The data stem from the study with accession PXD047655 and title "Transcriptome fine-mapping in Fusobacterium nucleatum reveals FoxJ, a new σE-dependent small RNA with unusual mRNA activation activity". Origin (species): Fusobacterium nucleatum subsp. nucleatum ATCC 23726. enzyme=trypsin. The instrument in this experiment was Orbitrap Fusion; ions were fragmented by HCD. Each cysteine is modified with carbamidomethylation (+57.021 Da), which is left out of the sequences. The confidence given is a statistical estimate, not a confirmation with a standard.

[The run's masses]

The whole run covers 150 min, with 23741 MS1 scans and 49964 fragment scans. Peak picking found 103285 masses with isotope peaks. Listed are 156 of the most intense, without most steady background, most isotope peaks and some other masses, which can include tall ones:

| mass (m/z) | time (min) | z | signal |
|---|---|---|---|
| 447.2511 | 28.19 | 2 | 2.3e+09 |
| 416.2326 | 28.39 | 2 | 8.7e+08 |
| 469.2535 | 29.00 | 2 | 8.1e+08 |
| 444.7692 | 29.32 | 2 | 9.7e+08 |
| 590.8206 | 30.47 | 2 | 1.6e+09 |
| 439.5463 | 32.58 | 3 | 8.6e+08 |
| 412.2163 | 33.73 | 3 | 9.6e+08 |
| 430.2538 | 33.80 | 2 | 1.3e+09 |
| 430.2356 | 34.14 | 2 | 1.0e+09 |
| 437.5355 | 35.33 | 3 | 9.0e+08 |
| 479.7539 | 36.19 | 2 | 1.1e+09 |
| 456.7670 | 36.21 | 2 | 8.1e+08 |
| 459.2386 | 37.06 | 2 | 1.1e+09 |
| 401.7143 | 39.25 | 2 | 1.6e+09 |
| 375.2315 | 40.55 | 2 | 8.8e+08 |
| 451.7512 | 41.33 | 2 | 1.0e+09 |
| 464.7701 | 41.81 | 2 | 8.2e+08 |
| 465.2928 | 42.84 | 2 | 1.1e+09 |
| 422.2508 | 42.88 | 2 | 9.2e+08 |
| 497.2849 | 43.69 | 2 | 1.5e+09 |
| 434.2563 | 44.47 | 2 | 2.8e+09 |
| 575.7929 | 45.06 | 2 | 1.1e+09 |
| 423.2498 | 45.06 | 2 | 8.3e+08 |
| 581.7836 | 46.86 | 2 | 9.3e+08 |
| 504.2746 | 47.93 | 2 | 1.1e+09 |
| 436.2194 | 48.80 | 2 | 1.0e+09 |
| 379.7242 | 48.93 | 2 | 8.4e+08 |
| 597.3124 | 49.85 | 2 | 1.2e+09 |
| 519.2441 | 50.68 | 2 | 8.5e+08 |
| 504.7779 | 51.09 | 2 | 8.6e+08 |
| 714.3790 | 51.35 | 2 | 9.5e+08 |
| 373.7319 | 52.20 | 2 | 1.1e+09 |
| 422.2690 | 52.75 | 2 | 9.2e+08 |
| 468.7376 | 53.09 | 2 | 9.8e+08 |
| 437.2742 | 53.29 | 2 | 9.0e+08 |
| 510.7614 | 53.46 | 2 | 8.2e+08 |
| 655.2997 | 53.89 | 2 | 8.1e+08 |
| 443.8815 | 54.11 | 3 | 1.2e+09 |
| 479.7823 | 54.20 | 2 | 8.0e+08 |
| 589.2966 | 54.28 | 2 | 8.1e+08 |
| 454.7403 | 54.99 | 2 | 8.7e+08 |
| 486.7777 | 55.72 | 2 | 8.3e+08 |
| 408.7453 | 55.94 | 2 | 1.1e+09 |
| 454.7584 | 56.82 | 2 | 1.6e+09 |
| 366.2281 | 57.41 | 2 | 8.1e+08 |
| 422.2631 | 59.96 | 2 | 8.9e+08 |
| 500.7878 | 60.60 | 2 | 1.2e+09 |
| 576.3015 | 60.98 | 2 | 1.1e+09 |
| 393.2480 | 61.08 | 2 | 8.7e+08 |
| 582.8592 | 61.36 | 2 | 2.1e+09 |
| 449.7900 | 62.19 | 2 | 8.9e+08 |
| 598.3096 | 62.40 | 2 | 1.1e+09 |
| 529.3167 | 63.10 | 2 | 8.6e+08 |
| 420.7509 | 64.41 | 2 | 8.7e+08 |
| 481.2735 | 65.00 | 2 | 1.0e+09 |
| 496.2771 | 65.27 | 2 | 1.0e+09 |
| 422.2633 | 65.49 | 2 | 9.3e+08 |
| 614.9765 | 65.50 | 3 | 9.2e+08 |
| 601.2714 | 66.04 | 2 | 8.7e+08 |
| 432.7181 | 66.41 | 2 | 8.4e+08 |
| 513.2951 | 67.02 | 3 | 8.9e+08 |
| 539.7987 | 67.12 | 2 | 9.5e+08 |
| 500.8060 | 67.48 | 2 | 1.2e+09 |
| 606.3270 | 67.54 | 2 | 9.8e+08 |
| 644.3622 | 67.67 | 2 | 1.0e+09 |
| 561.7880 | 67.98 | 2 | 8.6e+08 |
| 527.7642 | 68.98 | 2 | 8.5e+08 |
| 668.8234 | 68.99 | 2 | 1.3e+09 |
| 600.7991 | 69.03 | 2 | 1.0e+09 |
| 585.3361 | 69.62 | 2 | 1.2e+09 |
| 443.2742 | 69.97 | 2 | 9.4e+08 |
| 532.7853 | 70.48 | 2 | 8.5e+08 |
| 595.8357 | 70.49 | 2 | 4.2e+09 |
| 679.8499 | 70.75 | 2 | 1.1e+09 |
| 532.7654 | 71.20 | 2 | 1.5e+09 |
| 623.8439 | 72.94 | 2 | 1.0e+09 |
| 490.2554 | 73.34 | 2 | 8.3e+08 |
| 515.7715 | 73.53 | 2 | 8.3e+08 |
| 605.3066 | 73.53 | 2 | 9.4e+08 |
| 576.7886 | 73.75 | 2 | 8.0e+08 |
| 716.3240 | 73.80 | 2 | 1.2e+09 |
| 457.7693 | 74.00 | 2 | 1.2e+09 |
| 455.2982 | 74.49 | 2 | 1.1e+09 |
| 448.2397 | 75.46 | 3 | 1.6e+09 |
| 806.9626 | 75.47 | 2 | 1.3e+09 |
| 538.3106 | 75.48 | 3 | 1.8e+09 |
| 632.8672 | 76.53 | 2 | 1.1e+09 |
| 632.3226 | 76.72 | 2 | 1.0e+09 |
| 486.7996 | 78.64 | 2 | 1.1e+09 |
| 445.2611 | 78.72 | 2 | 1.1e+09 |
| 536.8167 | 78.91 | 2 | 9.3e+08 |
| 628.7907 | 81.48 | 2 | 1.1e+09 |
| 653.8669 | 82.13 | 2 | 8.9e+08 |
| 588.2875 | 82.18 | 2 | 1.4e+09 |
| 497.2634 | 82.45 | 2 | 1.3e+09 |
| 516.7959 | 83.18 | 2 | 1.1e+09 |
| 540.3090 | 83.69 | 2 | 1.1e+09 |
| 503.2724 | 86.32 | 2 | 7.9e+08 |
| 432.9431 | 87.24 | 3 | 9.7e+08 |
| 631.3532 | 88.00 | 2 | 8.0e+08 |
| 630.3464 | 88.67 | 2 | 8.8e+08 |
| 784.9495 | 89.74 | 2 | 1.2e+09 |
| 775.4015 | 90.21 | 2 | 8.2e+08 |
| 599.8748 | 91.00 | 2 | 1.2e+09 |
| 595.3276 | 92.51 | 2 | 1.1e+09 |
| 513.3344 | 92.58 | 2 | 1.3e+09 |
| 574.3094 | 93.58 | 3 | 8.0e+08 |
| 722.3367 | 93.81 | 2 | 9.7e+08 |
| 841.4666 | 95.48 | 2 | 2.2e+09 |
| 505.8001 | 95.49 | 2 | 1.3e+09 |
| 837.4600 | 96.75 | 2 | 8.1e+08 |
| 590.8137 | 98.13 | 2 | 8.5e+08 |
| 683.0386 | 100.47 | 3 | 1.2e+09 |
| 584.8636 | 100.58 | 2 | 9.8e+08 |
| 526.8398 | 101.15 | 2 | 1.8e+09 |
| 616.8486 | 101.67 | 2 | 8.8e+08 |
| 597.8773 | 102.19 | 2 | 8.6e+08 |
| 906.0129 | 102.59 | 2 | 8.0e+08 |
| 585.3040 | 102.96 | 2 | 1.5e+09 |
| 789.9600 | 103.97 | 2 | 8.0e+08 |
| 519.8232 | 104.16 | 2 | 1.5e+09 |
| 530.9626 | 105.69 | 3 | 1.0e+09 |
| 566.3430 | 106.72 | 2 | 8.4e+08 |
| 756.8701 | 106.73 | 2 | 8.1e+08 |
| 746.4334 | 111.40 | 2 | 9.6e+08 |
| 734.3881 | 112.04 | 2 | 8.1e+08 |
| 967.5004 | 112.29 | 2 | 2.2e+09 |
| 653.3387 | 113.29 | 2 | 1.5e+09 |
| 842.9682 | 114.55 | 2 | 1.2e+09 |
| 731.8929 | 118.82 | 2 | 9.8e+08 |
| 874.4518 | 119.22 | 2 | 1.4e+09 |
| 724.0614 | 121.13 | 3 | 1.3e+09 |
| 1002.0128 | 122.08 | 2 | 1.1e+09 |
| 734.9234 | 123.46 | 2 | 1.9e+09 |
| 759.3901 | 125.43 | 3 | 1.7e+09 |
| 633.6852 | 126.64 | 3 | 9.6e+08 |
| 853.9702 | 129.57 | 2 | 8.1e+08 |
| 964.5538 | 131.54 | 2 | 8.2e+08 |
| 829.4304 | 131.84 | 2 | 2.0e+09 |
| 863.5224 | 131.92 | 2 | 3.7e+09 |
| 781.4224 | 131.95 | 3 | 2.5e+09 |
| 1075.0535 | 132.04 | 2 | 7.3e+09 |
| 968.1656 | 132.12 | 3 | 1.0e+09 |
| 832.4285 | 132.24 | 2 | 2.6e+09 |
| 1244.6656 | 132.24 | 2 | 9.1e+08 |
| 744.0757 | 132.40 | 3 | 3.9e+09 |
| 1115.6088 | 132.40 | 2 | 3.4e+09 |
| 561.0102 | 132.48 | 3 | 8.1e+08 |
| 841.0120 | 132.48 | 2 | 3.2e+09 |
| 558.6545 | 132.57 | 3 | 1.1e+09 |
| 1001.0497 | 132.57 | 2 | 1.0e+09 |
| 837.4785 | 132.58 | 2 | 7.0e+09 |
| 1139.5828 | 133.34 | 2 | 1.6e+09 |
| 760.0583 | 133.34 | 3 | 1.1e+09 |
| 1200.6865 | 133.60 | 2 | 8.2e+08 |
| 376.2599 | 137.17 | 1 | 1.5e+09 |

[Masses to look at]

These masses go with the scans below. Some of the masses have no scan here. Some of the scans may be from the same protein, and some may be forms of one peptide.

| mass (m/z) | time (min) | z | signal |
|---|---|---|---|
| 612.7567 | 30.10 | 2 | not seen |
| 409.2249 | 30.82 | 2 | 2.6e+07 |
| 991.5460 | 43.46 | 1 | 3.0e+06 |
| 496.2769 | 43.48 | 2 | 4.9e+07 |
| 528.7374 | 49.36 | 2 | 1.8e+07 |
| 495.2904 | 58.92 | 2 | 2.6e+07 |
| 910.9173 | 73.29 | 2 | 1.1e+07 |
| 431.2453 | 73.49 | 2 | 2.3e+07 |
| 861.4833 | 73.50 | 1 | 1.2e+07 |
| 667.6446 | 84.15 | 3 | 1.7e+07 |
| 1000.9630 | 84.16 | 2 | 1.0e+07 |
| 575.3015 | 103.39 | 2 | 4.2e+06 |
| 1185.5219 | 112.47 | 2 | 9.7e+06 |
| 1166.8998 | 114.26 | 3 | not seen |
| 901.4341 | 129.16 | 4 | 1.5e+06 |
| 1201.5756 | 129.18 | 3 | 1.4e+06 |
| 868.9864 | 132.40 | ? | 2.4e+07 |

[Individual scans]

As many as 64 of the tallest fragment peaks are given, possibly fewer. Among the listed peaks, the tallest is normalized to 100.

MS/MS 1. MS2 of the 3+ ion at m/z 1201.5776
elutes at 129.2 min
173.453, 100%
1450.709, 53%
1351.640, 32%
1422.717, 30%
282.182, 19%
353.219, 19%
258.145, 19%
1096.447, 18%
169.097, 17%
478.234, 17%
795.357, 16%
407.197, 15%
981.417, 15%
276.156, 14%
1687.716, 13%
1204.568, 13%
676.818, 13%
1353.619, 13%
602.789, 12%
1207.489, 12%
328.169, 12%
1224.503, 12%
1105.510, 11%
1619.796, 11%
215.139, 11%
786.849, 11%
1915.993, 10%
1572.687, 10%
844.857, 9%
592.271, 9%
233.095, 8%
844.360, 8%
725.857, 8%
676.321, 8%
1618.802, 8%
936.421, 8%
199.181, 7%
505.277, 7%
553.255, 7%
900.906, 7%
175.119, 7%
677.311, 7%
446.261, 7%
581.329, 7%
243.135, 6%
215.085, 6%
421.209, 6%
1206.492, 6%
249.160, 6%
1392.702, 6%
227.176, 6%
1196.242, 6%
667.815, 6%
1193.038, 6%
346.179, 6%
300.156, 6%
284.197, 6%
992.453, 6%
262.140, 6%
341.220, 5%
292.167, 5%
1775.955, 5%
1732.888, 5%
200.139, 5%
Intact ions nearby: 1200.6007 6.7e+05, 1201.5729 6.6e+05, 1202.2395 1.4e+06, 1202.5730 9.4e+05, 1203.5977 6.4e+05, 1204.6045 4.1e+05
Top candidate: MTLLDDMREVFVPALALN[Deamidated]GYKQDADSTEAMEK
Conf.: confident
Source protein: ABC transporter, solute-binding protein (potD, D5RAM6)
Annotation:
b12 1450.709
b11 1351.640
a12 1422.717
internal PAL 282.182
internal PALA 353.219
y2-H2O 258.145
y10 1096.447
internal PA 169.097
y4 478.234
y7 795.357
y3 407.197
y9 981.417
y2 276.156
y15 1687.716
b10 1204.568
b11²⁺ isotope 676.818
b10²⁺ 602.789
y11-NH3 1207.489
b3-H2O 328.169
y11 1224.503
b9 1105.510
b14 isotope 1619.796
internal TL 215.139
y14²⁺ 786.849
b17 1915.993
y14 1572.687
y15²⁺ isotope 844.857
b2 233.095
y15²⁺ 844.360
b12²⁺ 725.857
b11²⁺ 676.321
b14 1618.802
y17²⁺ 936.421
internal LL-CO 199.181
b9²⁺ 553.255
y16²⁺ 900.906
internal PALALN[Deamidated] 581.329
b2-H2O 215.085
y11-H2O 1206.492
internal LL 227.176
b11-NH3²⁺ 667.815
b3 346.179
internal ALN[Deamidated] 300.156
internal YK 292.167

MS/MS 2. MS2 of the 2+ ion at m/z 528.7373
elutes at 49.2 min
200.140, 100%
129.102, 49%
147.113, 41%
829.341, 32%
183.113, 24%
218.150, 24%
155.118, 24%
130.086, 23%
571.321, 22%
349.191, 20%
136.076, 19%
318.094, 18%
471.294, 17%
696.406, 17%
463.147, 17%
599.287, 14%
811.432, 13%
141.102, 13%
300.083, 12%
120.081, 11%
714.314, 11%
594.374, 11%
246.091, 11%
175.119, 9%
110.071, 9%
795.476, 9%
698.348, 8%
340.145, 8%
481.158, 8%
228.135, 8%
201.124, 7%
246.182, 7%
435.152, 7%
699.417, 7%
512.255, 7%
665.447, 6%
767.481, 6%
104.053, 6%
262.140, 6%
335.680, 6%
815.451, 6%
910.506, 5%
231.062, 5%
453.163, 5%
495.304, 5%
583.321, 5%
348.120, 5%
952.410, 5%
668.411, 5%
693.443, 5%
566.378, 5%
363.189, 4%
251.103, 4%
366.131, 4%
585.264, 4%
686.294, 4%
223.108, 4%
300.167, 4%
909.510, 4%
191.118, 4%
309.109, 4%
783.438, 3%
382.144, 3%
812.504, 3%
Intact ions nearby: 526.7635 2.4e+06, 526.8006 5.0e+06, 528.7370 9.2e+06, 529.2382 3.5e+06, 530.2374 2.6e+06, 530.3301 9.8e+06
Top candidate: NIDDSYMAK
Conf.: confident
Source protein: ABC transporter, solute-binding protein (potD, D5RAM6)
Annotation:
a2 200.140
y1-H2O 129.102
y1 147.113
y7 829.341
y2 218.150
y1-NH3 130.086
y3 349.191
imm(Y) 136.076
internal DDS 318.094
y5 599.287
internal DDS-H2O 300.083
y6 714.314
internal DDSY 481.158
b2 228.135
y2-NH3 201.124
y4 512.255
imm(M) 104.053
internal DD 231.062
internal DSY-H2O 348.120
internal SY 251.103
internal DSY 366.131
internal SY-CO 223.108
internal SYM 382.144

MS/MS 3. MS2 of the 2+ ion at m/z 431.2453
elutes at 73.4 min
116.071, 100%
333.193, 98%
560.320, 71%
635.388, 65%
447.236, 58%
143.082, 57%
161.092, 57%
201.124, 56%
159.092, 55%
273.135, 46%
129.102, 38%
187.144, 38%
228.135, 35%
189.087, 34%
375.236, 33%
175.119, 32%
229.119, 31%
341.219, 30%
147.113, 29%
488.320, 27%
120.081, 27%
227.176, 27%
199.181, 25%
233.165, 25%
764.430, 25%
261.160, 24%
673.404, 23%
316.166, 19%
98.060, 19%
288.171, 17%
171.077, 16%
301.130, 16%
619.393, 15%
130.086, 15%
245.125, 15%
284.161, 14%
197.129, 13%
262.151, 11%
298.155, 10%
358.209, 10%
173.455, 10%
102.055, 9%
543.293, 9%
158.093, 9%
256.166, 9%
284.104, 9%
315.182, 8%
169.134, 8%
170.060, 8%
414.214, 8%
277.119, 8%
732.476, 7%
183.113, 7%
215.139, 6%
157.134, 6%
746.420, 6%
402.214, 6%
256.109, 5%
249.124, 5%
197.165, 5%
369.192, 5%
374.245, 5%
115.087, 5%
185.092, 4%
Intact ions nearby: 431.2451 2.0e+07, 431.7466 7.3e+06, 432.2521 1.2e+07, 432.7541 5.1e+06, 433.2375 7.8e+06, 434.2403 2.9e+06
Top candidate: STILNWK
Conf.: confident
Source protein: ABC transporter, solute-binding protein (potD, D5RAM6)
Annotation:
y2 333.193
y4 560.320
y3 447.236
a2 161.092
imm(W) 159.092
y1-H2O 129.102
b2 189.087
internal ILN 341.219
y1 147.113
y5 673.404
y2-NH3 316.166
b2-H2O 171.077
y1-NH3 130.086
b3-H2O 284.161
y4-NH3 543.293
y2-H2O 315.182
internal LNW 414.214

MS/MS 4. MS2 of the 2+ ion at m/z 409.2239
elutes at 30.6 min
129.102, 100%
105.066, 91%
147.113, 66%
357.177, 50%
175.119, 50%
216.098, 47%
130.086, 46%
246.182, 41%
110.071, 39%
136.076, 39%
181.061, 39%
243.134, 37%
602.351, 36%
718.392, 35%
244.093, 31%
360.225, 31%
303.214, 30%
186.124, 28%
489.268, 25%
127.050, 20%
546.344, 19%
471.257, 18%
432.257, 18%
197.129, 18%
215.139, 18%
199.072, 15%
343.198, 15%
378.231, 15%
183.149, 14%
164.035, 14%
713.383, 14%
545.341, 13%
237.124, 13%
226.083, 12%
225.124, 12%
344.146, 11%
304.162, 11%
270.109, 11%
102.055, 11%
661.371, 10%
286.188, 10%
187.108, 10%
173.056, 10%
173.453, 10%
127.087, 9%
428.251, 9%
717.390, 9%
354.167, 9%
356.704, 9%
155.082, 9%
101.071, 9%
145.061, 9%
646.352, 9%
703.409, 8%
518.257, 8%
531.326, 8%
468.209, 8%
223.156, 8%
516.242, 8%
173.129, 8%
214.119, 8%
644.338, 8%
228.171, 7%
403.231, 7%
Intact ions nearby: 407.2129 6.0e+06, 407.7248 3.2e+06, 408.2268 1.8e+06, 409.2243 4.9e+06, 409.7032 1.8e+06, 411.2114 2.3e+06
Top candidate: SQLENVK
Conf.: probable
Source protein: ABC transporter, solute-binding protein (potD, D5RAM6)
Annotation:
y1-H2O 129.102
y1 147.113
internal LEN 357.177
b2 216.098
y1-NH3 130.086
y2 246.182
y5 602.351
y3 360.225
y4 489.268
y4-H2O 471.257
b2-NH3 199.072
y3-NH3 343.198
y6-NH3 713.383
imm(E) 102.055
y6-H2O²⁺ 356.704
imm(Q) 101.071
y2-H2O 228.171

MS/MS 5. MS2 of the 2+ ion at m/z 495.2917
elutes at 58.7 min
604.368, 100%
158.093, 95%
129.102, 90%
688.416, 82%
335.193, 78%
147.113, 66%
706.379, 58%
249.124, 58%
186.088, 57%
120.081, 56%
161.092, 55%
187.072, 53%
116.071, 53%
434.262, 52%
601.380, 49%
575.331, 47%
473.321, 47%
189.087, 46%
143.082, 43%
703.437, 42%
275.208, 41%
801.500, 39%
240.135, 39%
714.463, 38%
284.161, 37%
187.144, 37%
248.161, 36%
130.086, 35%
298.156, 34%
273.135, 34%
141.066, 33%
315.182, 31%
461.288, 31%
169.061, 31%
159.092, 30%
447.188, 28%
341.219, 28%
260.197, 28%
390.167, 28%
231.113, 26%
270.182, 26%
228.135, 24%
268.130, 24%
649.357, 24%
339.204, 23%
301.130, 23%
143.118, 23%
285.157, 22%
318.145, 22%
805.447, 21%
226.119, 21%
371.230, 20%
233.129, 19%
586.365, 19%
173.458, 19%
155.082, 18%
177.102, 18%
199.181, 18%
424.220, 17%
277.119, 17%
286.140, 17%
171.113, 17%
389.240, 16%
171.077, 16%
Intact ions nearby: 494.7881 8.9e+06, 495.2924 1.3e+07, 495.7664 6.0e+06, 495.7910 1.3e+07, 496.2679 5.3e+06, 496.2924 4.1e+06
Relative to scan 3, the neutral mass is about 128.09 Da heavier. The peaks in common include scan 3's b2 and y1. Moved by the same mass: that scan's y2 to 461.288 (y3 here), y3 to 575.331 (y4 here), y4 to 688.416 (y5 here), y5 to 801.500 (y6 here).
Top candidate: STILNWKK
Conf.: confident
Source protein: ABC transporter, solute-binding protein (potD, D5RAM6)
Annotation:
y1-H2O 129.102
y5 688.416
y1 147.113
a2 161.092
y4 575.331
b2 189.087
y2 275.208
y6 801.500
b3-H2O 284.161
y1-NH3 130.086
y3 461.288
imm(W) 159.092
internal ILN 341.219
b2-H2O 171.077
Looks chimeric with: EGVVGIVSTK [z=2] - b2 187.072, y2 248.161, b3 286.140, y3 335.193, y4 434.262, y6 604.368, y7 703.437

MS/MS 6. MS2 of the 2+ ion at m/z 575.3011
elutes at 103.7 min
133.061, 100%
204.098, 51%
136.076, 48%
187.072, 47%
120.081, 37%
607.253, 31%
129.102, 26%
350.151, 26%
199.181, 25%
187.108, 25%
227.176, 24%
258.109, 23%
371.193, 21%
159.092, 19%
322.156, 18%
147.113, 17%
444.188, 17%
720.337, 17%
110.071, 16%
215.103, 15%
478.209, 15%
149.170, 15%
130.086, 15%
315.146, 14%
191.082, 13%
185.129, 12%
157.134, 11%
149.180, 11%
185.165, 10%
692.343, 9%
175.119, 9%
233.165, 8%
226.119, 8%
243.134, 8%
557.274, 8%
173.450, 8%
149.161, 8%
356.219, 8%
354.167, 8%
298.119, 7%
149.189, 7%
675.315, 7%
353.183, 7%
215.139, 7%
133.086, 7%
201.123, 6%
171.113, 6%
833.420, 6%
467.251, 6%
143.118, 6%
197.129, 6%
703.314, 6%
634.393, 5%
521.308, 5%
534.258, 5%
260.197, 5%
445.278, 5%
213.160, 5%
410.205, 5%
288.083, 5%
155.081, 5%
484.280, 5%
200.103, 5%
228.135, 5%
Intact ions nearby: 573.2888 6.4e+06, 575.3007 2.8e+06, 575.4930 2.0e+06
Top candidate: YWQEILIAN
Conf.: confident
Source protein: ABC transporter, solute-binding protein (potD, D5RAM6)
Annotation:
y1 133.061
y2 204.098
imm(Y) 136.076
y2-NH3 187.072
b4 607.253
b2 350.151
internal IL-CO 199.181
internal IL 227.176
internal QE 258.109
internal QEI 371.193
imm(W) 159.092
a2 322.156
internal WQE 444.188
b5 720.337
b3 478.209
internal WQ 315.146
internal IA 185.129
internal IA-CO 157.134
a5 692.343
internal EI 243.134
internal WQEI 557.274
internal EIL 356.219
internal QEI-H2O 353.183
internal EI-CO 215.139
b6 833.420
b5-NH3 703.314
internal QEIL 484.280

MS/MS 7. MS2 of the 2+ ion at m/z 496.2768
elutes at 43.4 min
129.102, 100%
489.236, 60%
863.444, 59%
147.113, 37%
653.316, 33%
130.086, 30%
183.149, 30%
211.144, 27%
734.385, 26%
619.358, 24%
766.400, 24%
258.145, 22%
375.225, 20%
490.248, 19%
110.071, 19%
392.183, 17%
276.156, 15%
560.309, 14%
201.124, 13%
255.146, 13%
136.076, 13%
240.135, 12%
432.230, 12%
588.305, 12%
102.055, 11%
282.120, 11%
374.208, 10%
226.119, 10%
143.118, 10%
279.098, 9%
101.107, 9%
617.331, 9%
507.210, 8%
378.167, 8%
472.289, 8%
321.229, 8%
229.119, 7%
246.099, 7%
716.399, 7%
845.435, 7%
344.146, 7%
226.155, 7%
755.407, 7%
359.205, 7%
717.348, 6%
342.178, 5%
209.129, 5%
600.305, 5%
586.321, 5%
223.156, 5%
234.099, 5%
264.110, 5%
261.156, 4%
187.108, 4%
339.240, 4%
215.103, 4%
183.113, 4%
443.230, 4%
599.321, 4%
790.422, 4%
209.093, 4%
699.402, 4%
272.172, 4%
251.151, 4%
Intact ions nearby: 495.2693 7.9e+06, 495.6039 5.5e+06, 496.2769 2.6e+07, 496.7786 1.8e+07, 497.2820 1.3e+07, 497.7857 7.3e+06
Top candidate: KPLYDVEK
Conf.: confident
Source protein: ABC transporter, solute-binding protein (potD, D5RAM6)
Annotation:
y1-H2O 129.102
internal PLYD 489.236
y7 863.444
y1 147.113
y5 653.316
y1-NH3 130.086
y6 766.400
y2-H2O 258.145
y3 375.225
y4 490.248
internal LYD 392.183
y2 276.156
imm(Y) 136.076
y7²⁺ 432.230
internal PLYDV 588.305
imm(E) 102.055
internal PLY 374.208
a1 101.107
b5 617.331
internal YDVE 507.210
internal YDV 378.167
b3-H2O 321.229
b6 716.399
b7 845.435
internal DVE 344.146
b2 226.155
internal PLYDVE 717.348
b2-NH3 209.129
b5-NH3 600.305
b3 339.240
b5-H2O 599.321

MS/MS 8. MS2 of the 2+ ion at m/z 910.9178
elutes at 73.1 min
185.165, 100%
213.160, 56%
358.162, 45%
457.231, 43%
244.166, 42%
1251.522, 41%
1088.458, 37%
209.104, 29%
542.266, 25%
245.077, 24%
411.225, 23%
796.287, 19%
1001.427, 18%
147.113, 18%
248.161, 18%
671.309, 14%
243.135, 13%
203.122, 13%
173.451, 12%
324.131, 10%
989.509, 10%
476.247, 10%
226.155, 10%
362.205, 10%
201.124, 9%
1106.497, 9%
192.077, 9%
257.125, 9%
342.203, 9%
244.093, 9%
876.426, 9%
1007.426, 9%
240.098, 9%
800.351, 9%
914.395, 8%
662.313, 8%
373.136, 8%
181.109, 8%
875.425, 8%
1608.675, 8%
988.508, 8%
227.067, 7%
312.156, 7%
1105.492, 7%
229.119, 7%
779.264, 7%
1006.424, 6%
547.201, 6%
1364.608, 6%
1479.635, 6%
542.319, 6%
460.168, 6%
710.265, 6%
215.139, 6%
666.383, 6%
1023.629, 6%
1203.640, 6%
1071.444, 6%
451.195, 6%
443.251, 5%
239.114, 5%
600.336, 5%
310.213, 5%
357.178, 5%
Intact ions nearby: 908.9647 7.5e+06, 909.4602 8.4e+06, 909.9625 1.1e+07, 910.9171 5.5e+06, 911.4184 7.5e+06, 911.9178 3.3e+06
Top candidate: VIEDIYSSNEEMYTK
Conf.: confident
Source protein: ABC transporter, solute-binding protein (potD, D5RAM6)
Annotation:
a2 185.165
b2 213.160
internal IED 358.162
b4 457.231
y10 1251.522
y9 1088.458
y4 542.266
internal ED 245.077
y3 411.225
y8 1001.427
y1 147.113
y2 248.161
y5 671.309
internal IE 243.135
internal DI-CO 201.124
b3 342.203
internal NE 244.093
y6 800.351
y7 914.395
internal NEE 373.136
y13 1608.675
internal ED-H2O 227.067
internal DI 229.119
y11 1364.608
y12 1479.635
internal SNEE 460.168
internal IE-CO 215.139

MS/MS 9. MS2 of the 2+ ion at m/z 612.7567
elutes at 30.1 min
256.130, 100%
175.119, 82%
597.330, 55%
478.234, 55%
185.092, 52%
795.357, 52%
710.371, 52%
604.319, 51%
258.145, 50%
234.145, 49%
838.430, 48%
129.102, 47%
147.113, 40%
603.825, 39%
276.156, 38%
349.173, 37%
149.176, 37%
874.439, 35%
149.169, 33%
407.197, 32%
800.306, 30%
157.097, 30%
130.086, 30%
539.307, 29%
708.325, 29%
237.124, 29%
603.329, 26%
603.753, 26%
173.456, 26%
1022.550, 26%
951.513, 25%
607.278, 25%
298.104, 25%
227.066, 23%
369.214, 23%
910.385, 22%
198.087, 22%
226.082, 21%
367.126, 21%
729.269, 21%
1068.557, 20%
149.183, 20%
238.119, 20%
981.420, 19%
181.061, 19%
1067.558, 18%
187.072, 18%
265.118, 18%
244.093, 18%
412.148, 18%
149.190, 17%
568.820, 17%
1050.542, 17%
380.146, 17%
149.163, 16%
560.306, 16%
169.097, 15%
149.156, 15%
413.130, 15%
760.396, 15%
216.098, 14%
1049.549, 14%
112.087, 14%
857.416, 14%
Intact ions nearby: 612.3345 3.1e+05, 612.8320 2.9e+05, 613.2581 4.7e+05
Against scan 1, this peptide measures about 2378.21 Da lighter. The peaks in common include scan 1's y2, y3, y4, y7 and y9.
Top candidate: QDADSTEAMEK
Conf.: confident
Source protein: ABC transporter, solute-binding protein (potD, D5RAM6)
Annotation:
y4 478.234
y7 795.357
y2-H2O 258.145
y1-H2O 129.102
y1 147.113
y2 276.156
y3 407.197
b8-H2O 800.306
y1-NH3 130.086
y6 708.325
precursor-H2O²⁺ 603.753
y5 607.278
b3-NH3 298.104
b2-NH3 227.066
y8 910.385
b2-H2O 226.082
b7-H2O 729.269
y9 981.420
b2 244.093
b4-H2O 412.148
b4-NH3 413.130
a2 216.098

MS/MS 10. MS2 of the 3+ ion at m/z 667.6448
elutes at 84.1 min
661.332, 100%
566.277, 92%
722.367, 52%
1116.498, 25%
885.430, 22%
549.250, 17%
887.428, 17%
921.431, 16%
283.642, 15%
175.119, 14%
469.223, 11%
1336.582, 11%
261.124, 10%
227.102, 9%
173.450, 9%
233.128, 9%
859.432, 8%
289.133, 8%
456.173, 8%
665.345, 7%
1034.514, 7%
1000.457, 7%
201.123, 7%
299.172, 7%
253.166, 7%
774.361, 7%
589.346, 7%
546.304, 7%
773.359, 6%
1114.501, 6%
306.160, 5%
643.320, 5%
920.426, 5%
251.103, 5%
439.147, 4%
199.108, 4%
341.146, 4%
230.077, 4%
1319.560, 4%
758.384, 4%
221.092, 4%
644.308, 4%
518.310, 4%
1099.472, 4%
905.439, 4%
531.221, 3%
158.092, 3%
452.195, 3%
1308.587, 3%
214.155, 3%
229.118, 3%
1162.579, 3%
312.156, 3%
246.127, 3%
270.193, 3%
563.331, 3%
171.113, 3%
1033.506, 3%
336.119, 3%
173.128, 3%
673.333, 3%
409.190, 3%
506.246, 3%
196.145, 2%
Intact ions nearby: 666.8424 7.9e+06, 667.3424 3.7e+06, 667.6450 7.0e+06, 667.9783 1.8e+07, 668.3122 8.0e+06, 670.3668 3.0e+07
Top candidate: LREFDPENDYGVPYMR
Conf.: confident
Source protein: ABC transporter, solute-binding protein (potD, D5RAM6)
Annotation:
b5 661.332
y4 566.277
y6 722.367
b9 1116.498
y7 885.430
y4-NH3 549.250
b7 887.428
y4²⁺ 283.642
y1 175.119
y3 469.223
b11 1336.582
internal PY 261.124
internal PE 227.102
internal PY-CO 233.128
a7 859.432
y2-NH3 289.133
internal DPEN 456.173
y5 665.345
y8 1000.457
b2-NH3 253.166
b4 546.304
y9 1114.501
y2 306.160
b5-H2O 643.320
internal PE-CO 199.108
internal PEN 341.146
internal ND 230.077
b11-NH3 1319.560
b6 758.384
internal YG 221.092
b5-NH3 644.308
a4 518.310
b9-NH3 1099.472
y1-NH3 158.092
y3-NH3 452.195
a11 1308.587
b2 270.193
internal DYG 336.119

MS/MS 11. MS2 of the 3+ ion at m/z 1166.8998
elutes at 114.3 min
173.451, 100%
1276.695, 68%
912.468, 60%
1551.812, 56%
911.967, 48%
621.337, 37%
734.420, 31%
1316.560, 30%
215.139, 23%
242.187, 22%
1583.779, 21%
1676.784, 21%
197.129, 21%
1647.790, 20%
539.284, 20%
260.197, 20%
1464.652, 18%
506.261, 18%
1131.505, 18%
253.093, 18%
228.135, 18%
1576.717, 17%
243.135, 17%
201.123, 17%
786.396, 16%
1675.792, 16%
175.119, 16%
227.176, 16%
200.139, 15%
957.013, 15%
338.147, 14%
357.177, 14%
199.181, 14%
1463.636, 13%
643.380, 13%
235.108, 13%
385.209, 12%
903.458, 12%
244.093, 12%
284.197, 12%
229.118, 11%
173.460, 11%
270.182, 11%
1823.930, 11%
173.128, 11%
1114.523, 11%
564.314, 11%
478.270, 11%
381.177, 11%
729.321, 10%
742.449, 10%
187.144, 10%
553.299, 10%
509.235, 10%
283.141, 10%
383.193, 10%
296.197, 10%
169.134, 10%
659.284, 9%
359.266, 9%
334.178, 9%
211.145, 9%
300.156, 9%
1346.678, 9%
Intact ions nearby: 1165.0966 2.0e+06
Top candidate: ELSEEDRENVDFIVPPGEQGYSSIDSFVVLK isolated at M+1
Conf.: possible
Competing matches: ELSEEDRENVDFIVPPGEQ[Deamidated]GYSSIDSFVVLK (possible)
Source protein: ABC transporter, solute-binding protein (potD, D5RAM6), if the peptide is right
Annotation under the best match:
y17²⁺ isotope 912.468
y17²⁺ 911.967
b11 1316.560
a2 215.139
y2-H2O 242.187
b14 isotope 1676.784
a14 1647.790
y2 260.197
b13 1576.717
b2 243.135
y14²⁺ 786.396
b14 1675.792
b12 1463.636
y17-NH3²⁺ 903.458
y3 359.266

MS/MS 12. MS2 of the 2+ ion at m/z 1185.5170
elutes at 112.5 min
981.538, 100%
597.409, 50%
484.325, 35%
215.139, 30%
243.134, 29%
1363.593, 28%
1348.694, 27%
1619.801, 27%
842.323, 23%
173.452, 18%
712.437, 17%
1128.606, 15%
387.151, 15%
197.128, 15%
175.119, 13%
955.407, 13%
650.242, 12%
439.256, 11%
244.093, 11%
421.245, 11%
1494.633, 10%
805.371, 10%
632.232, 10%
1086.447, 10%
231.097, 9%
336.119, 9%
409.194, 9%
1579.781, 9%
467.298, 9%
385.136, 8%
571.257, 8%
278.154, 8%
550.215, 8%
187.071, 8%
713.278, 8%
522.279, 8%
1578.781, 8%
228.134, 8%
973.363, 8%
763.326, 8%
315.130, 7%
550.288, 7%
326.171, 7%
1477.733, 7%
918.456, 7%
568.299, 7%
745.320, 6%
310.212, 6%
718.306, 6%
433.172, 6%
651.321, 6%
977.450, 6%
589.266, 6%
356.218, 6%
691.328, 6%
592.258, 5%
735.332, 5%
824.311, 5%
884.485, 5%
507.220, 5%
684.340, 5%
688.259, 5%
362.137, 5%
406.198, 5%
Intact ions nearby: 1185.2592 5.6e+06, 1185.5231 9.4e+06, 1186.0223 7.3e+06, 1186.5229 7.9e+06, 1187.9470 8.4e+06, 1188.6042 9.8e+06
Top candidate: AGGEGYDIIMPSSDYYEIMMK
Conf.: probable
Source protein: ABC transporter, solute-binding protein (potD, D5RAM6)
Annotation:
y11 1363.593
b7 650.242
y12 1494.633
b7-H2O 632.232
y3 409.194
y2 278.154
y4 522.279
b8 763.326
b4 315.130
b8-H2O 745.320
y5 651.321
y7 977.450
a8 735.332

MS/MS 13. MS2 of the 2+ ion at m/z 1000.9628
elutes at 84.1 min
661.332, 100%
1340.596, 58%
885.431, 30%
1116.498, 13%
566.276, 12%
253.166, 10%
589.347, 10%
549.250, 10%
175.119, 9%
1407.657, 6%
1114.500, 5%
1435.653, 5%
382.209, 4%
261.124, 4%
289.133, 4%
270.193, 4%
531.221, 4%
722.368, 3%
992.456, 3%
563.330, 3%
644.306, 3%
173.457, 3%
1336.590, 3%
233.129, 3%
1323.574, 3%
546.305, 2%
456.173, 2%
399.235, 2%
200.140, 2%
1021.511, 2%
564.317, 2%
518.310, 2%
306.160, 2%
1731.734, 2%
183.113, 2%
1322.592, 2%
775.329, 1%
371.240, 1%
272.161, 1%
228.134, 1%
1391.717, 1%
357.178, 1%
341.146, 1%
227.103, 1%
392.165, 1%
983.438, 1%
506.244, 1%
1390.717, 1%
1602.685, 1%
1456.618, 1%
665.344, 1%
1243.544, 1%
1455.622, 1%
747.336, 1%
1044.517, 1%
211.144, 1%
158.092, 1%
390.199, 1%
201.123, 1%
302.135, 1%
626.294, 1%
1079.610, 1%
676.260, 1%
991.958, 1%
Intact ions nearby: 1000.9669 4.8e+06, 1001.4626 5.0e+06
Same neutral mass as scan 10, in a different charge state and at about the same time. Shared peaks include scan 10's b11, y1, y2, y4, y5, y6, y7 and y9.
Top candidate: LREFDPENDYGVPYMR
Conf.: confident
Source protein: ABC transporter, solute-binding protein (potD, D5RAM6)
Annotation:
b5 661.332
y11 1340.596
y7 885.431
b9 1116.498
y4 566.276
b2-NH3 253.166
y4-NH3 549.250
y1 175.119
a12 1407.657
y9 1114.500
b12 1435.653
b3-NH3 382.209
internal PY 261.124
y2-NH3 289.133
b2 270.193
y6 722.368
precursor-NH3²⁺ 992.456
b5-NH3 644.306
b11 1336.590
internal PY-CO 233.129
y11-NH3 1323.574
b4 546.305
internal DPEN 456.173
b3 399.235
a4 518.310
y2 306.160
y14 1731.734
y11-H2O 1322.592
a3 371.240
internal PEN 341.146
internal PE 227.103
internal PYM 392.165
y8-NH3 983.438
y13 1602.685
y12 isotope 1456.618
y5 665.344
y10 1243.544
y12 1455.622
y1-NH3 158.092
internal PENDYG 676.260
precursor-H2O²⁺ 991.958

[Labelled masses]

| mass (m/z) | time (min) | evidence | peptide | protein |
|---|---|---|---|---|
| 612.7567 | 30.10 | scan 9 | QDADSTEAMEK | potD |
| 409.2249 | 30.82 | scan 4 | SQLENVK | potD |
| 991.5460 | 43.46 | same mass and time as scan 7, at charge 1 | KPLYDVEK | potD |
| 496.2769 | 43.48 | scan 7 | KPLYDVEK | potD |
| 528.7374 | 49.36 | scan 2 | NIDDSYMAK | potD |
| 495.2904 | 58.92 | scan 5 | STILNWKK | potD |
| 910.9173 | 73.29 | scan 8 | VIEDIYSSNEEMYTK | potD |
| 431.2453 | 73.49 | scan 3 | STILNWK | potD |
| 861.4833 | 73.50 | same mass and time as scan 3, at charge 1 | STILNWK | potD |
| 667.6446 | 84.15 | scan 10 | LREFDPENDYGVPYMR | potD |
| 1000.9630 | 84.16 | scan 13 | LREFDPENDYGVPYMR | potD |
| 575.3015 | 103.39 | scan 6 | YWQEILIAN | potD |
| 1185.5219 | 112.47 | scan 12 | AGGEGYDIIMPSSDYYEIMMK | potD |
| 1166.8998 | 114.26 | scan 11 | ELSEEDRENVDFIVPPGEQGYSSIDSFVVLK isolated at M+1 (only a guess) | potD, if the peptide is right |
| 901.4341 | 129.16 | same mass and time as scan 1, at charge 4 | MTLLDDMREVFVPALALN[Deamidated]GYKQDADSTEAMEK | potD |
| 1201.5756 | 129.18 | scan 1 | MTLLDDMREVFVPALALN[Deamidated]GYKQDADSTEAMEK | potD |
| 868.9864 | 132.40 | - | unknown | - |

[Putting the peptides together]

- Scans 1, 2, 3, 4, 5, 6, 7, 8, 9, 10, 12 and 13: 11 peptides of ABC transporter, solute-binding protein (potD, D5RAM6). These scans cover residues 51-65, 68-88, 98-129, 160-191, 194-201, 307-314 and 334-342 of its 342 residues. Scan 11 may belong here too.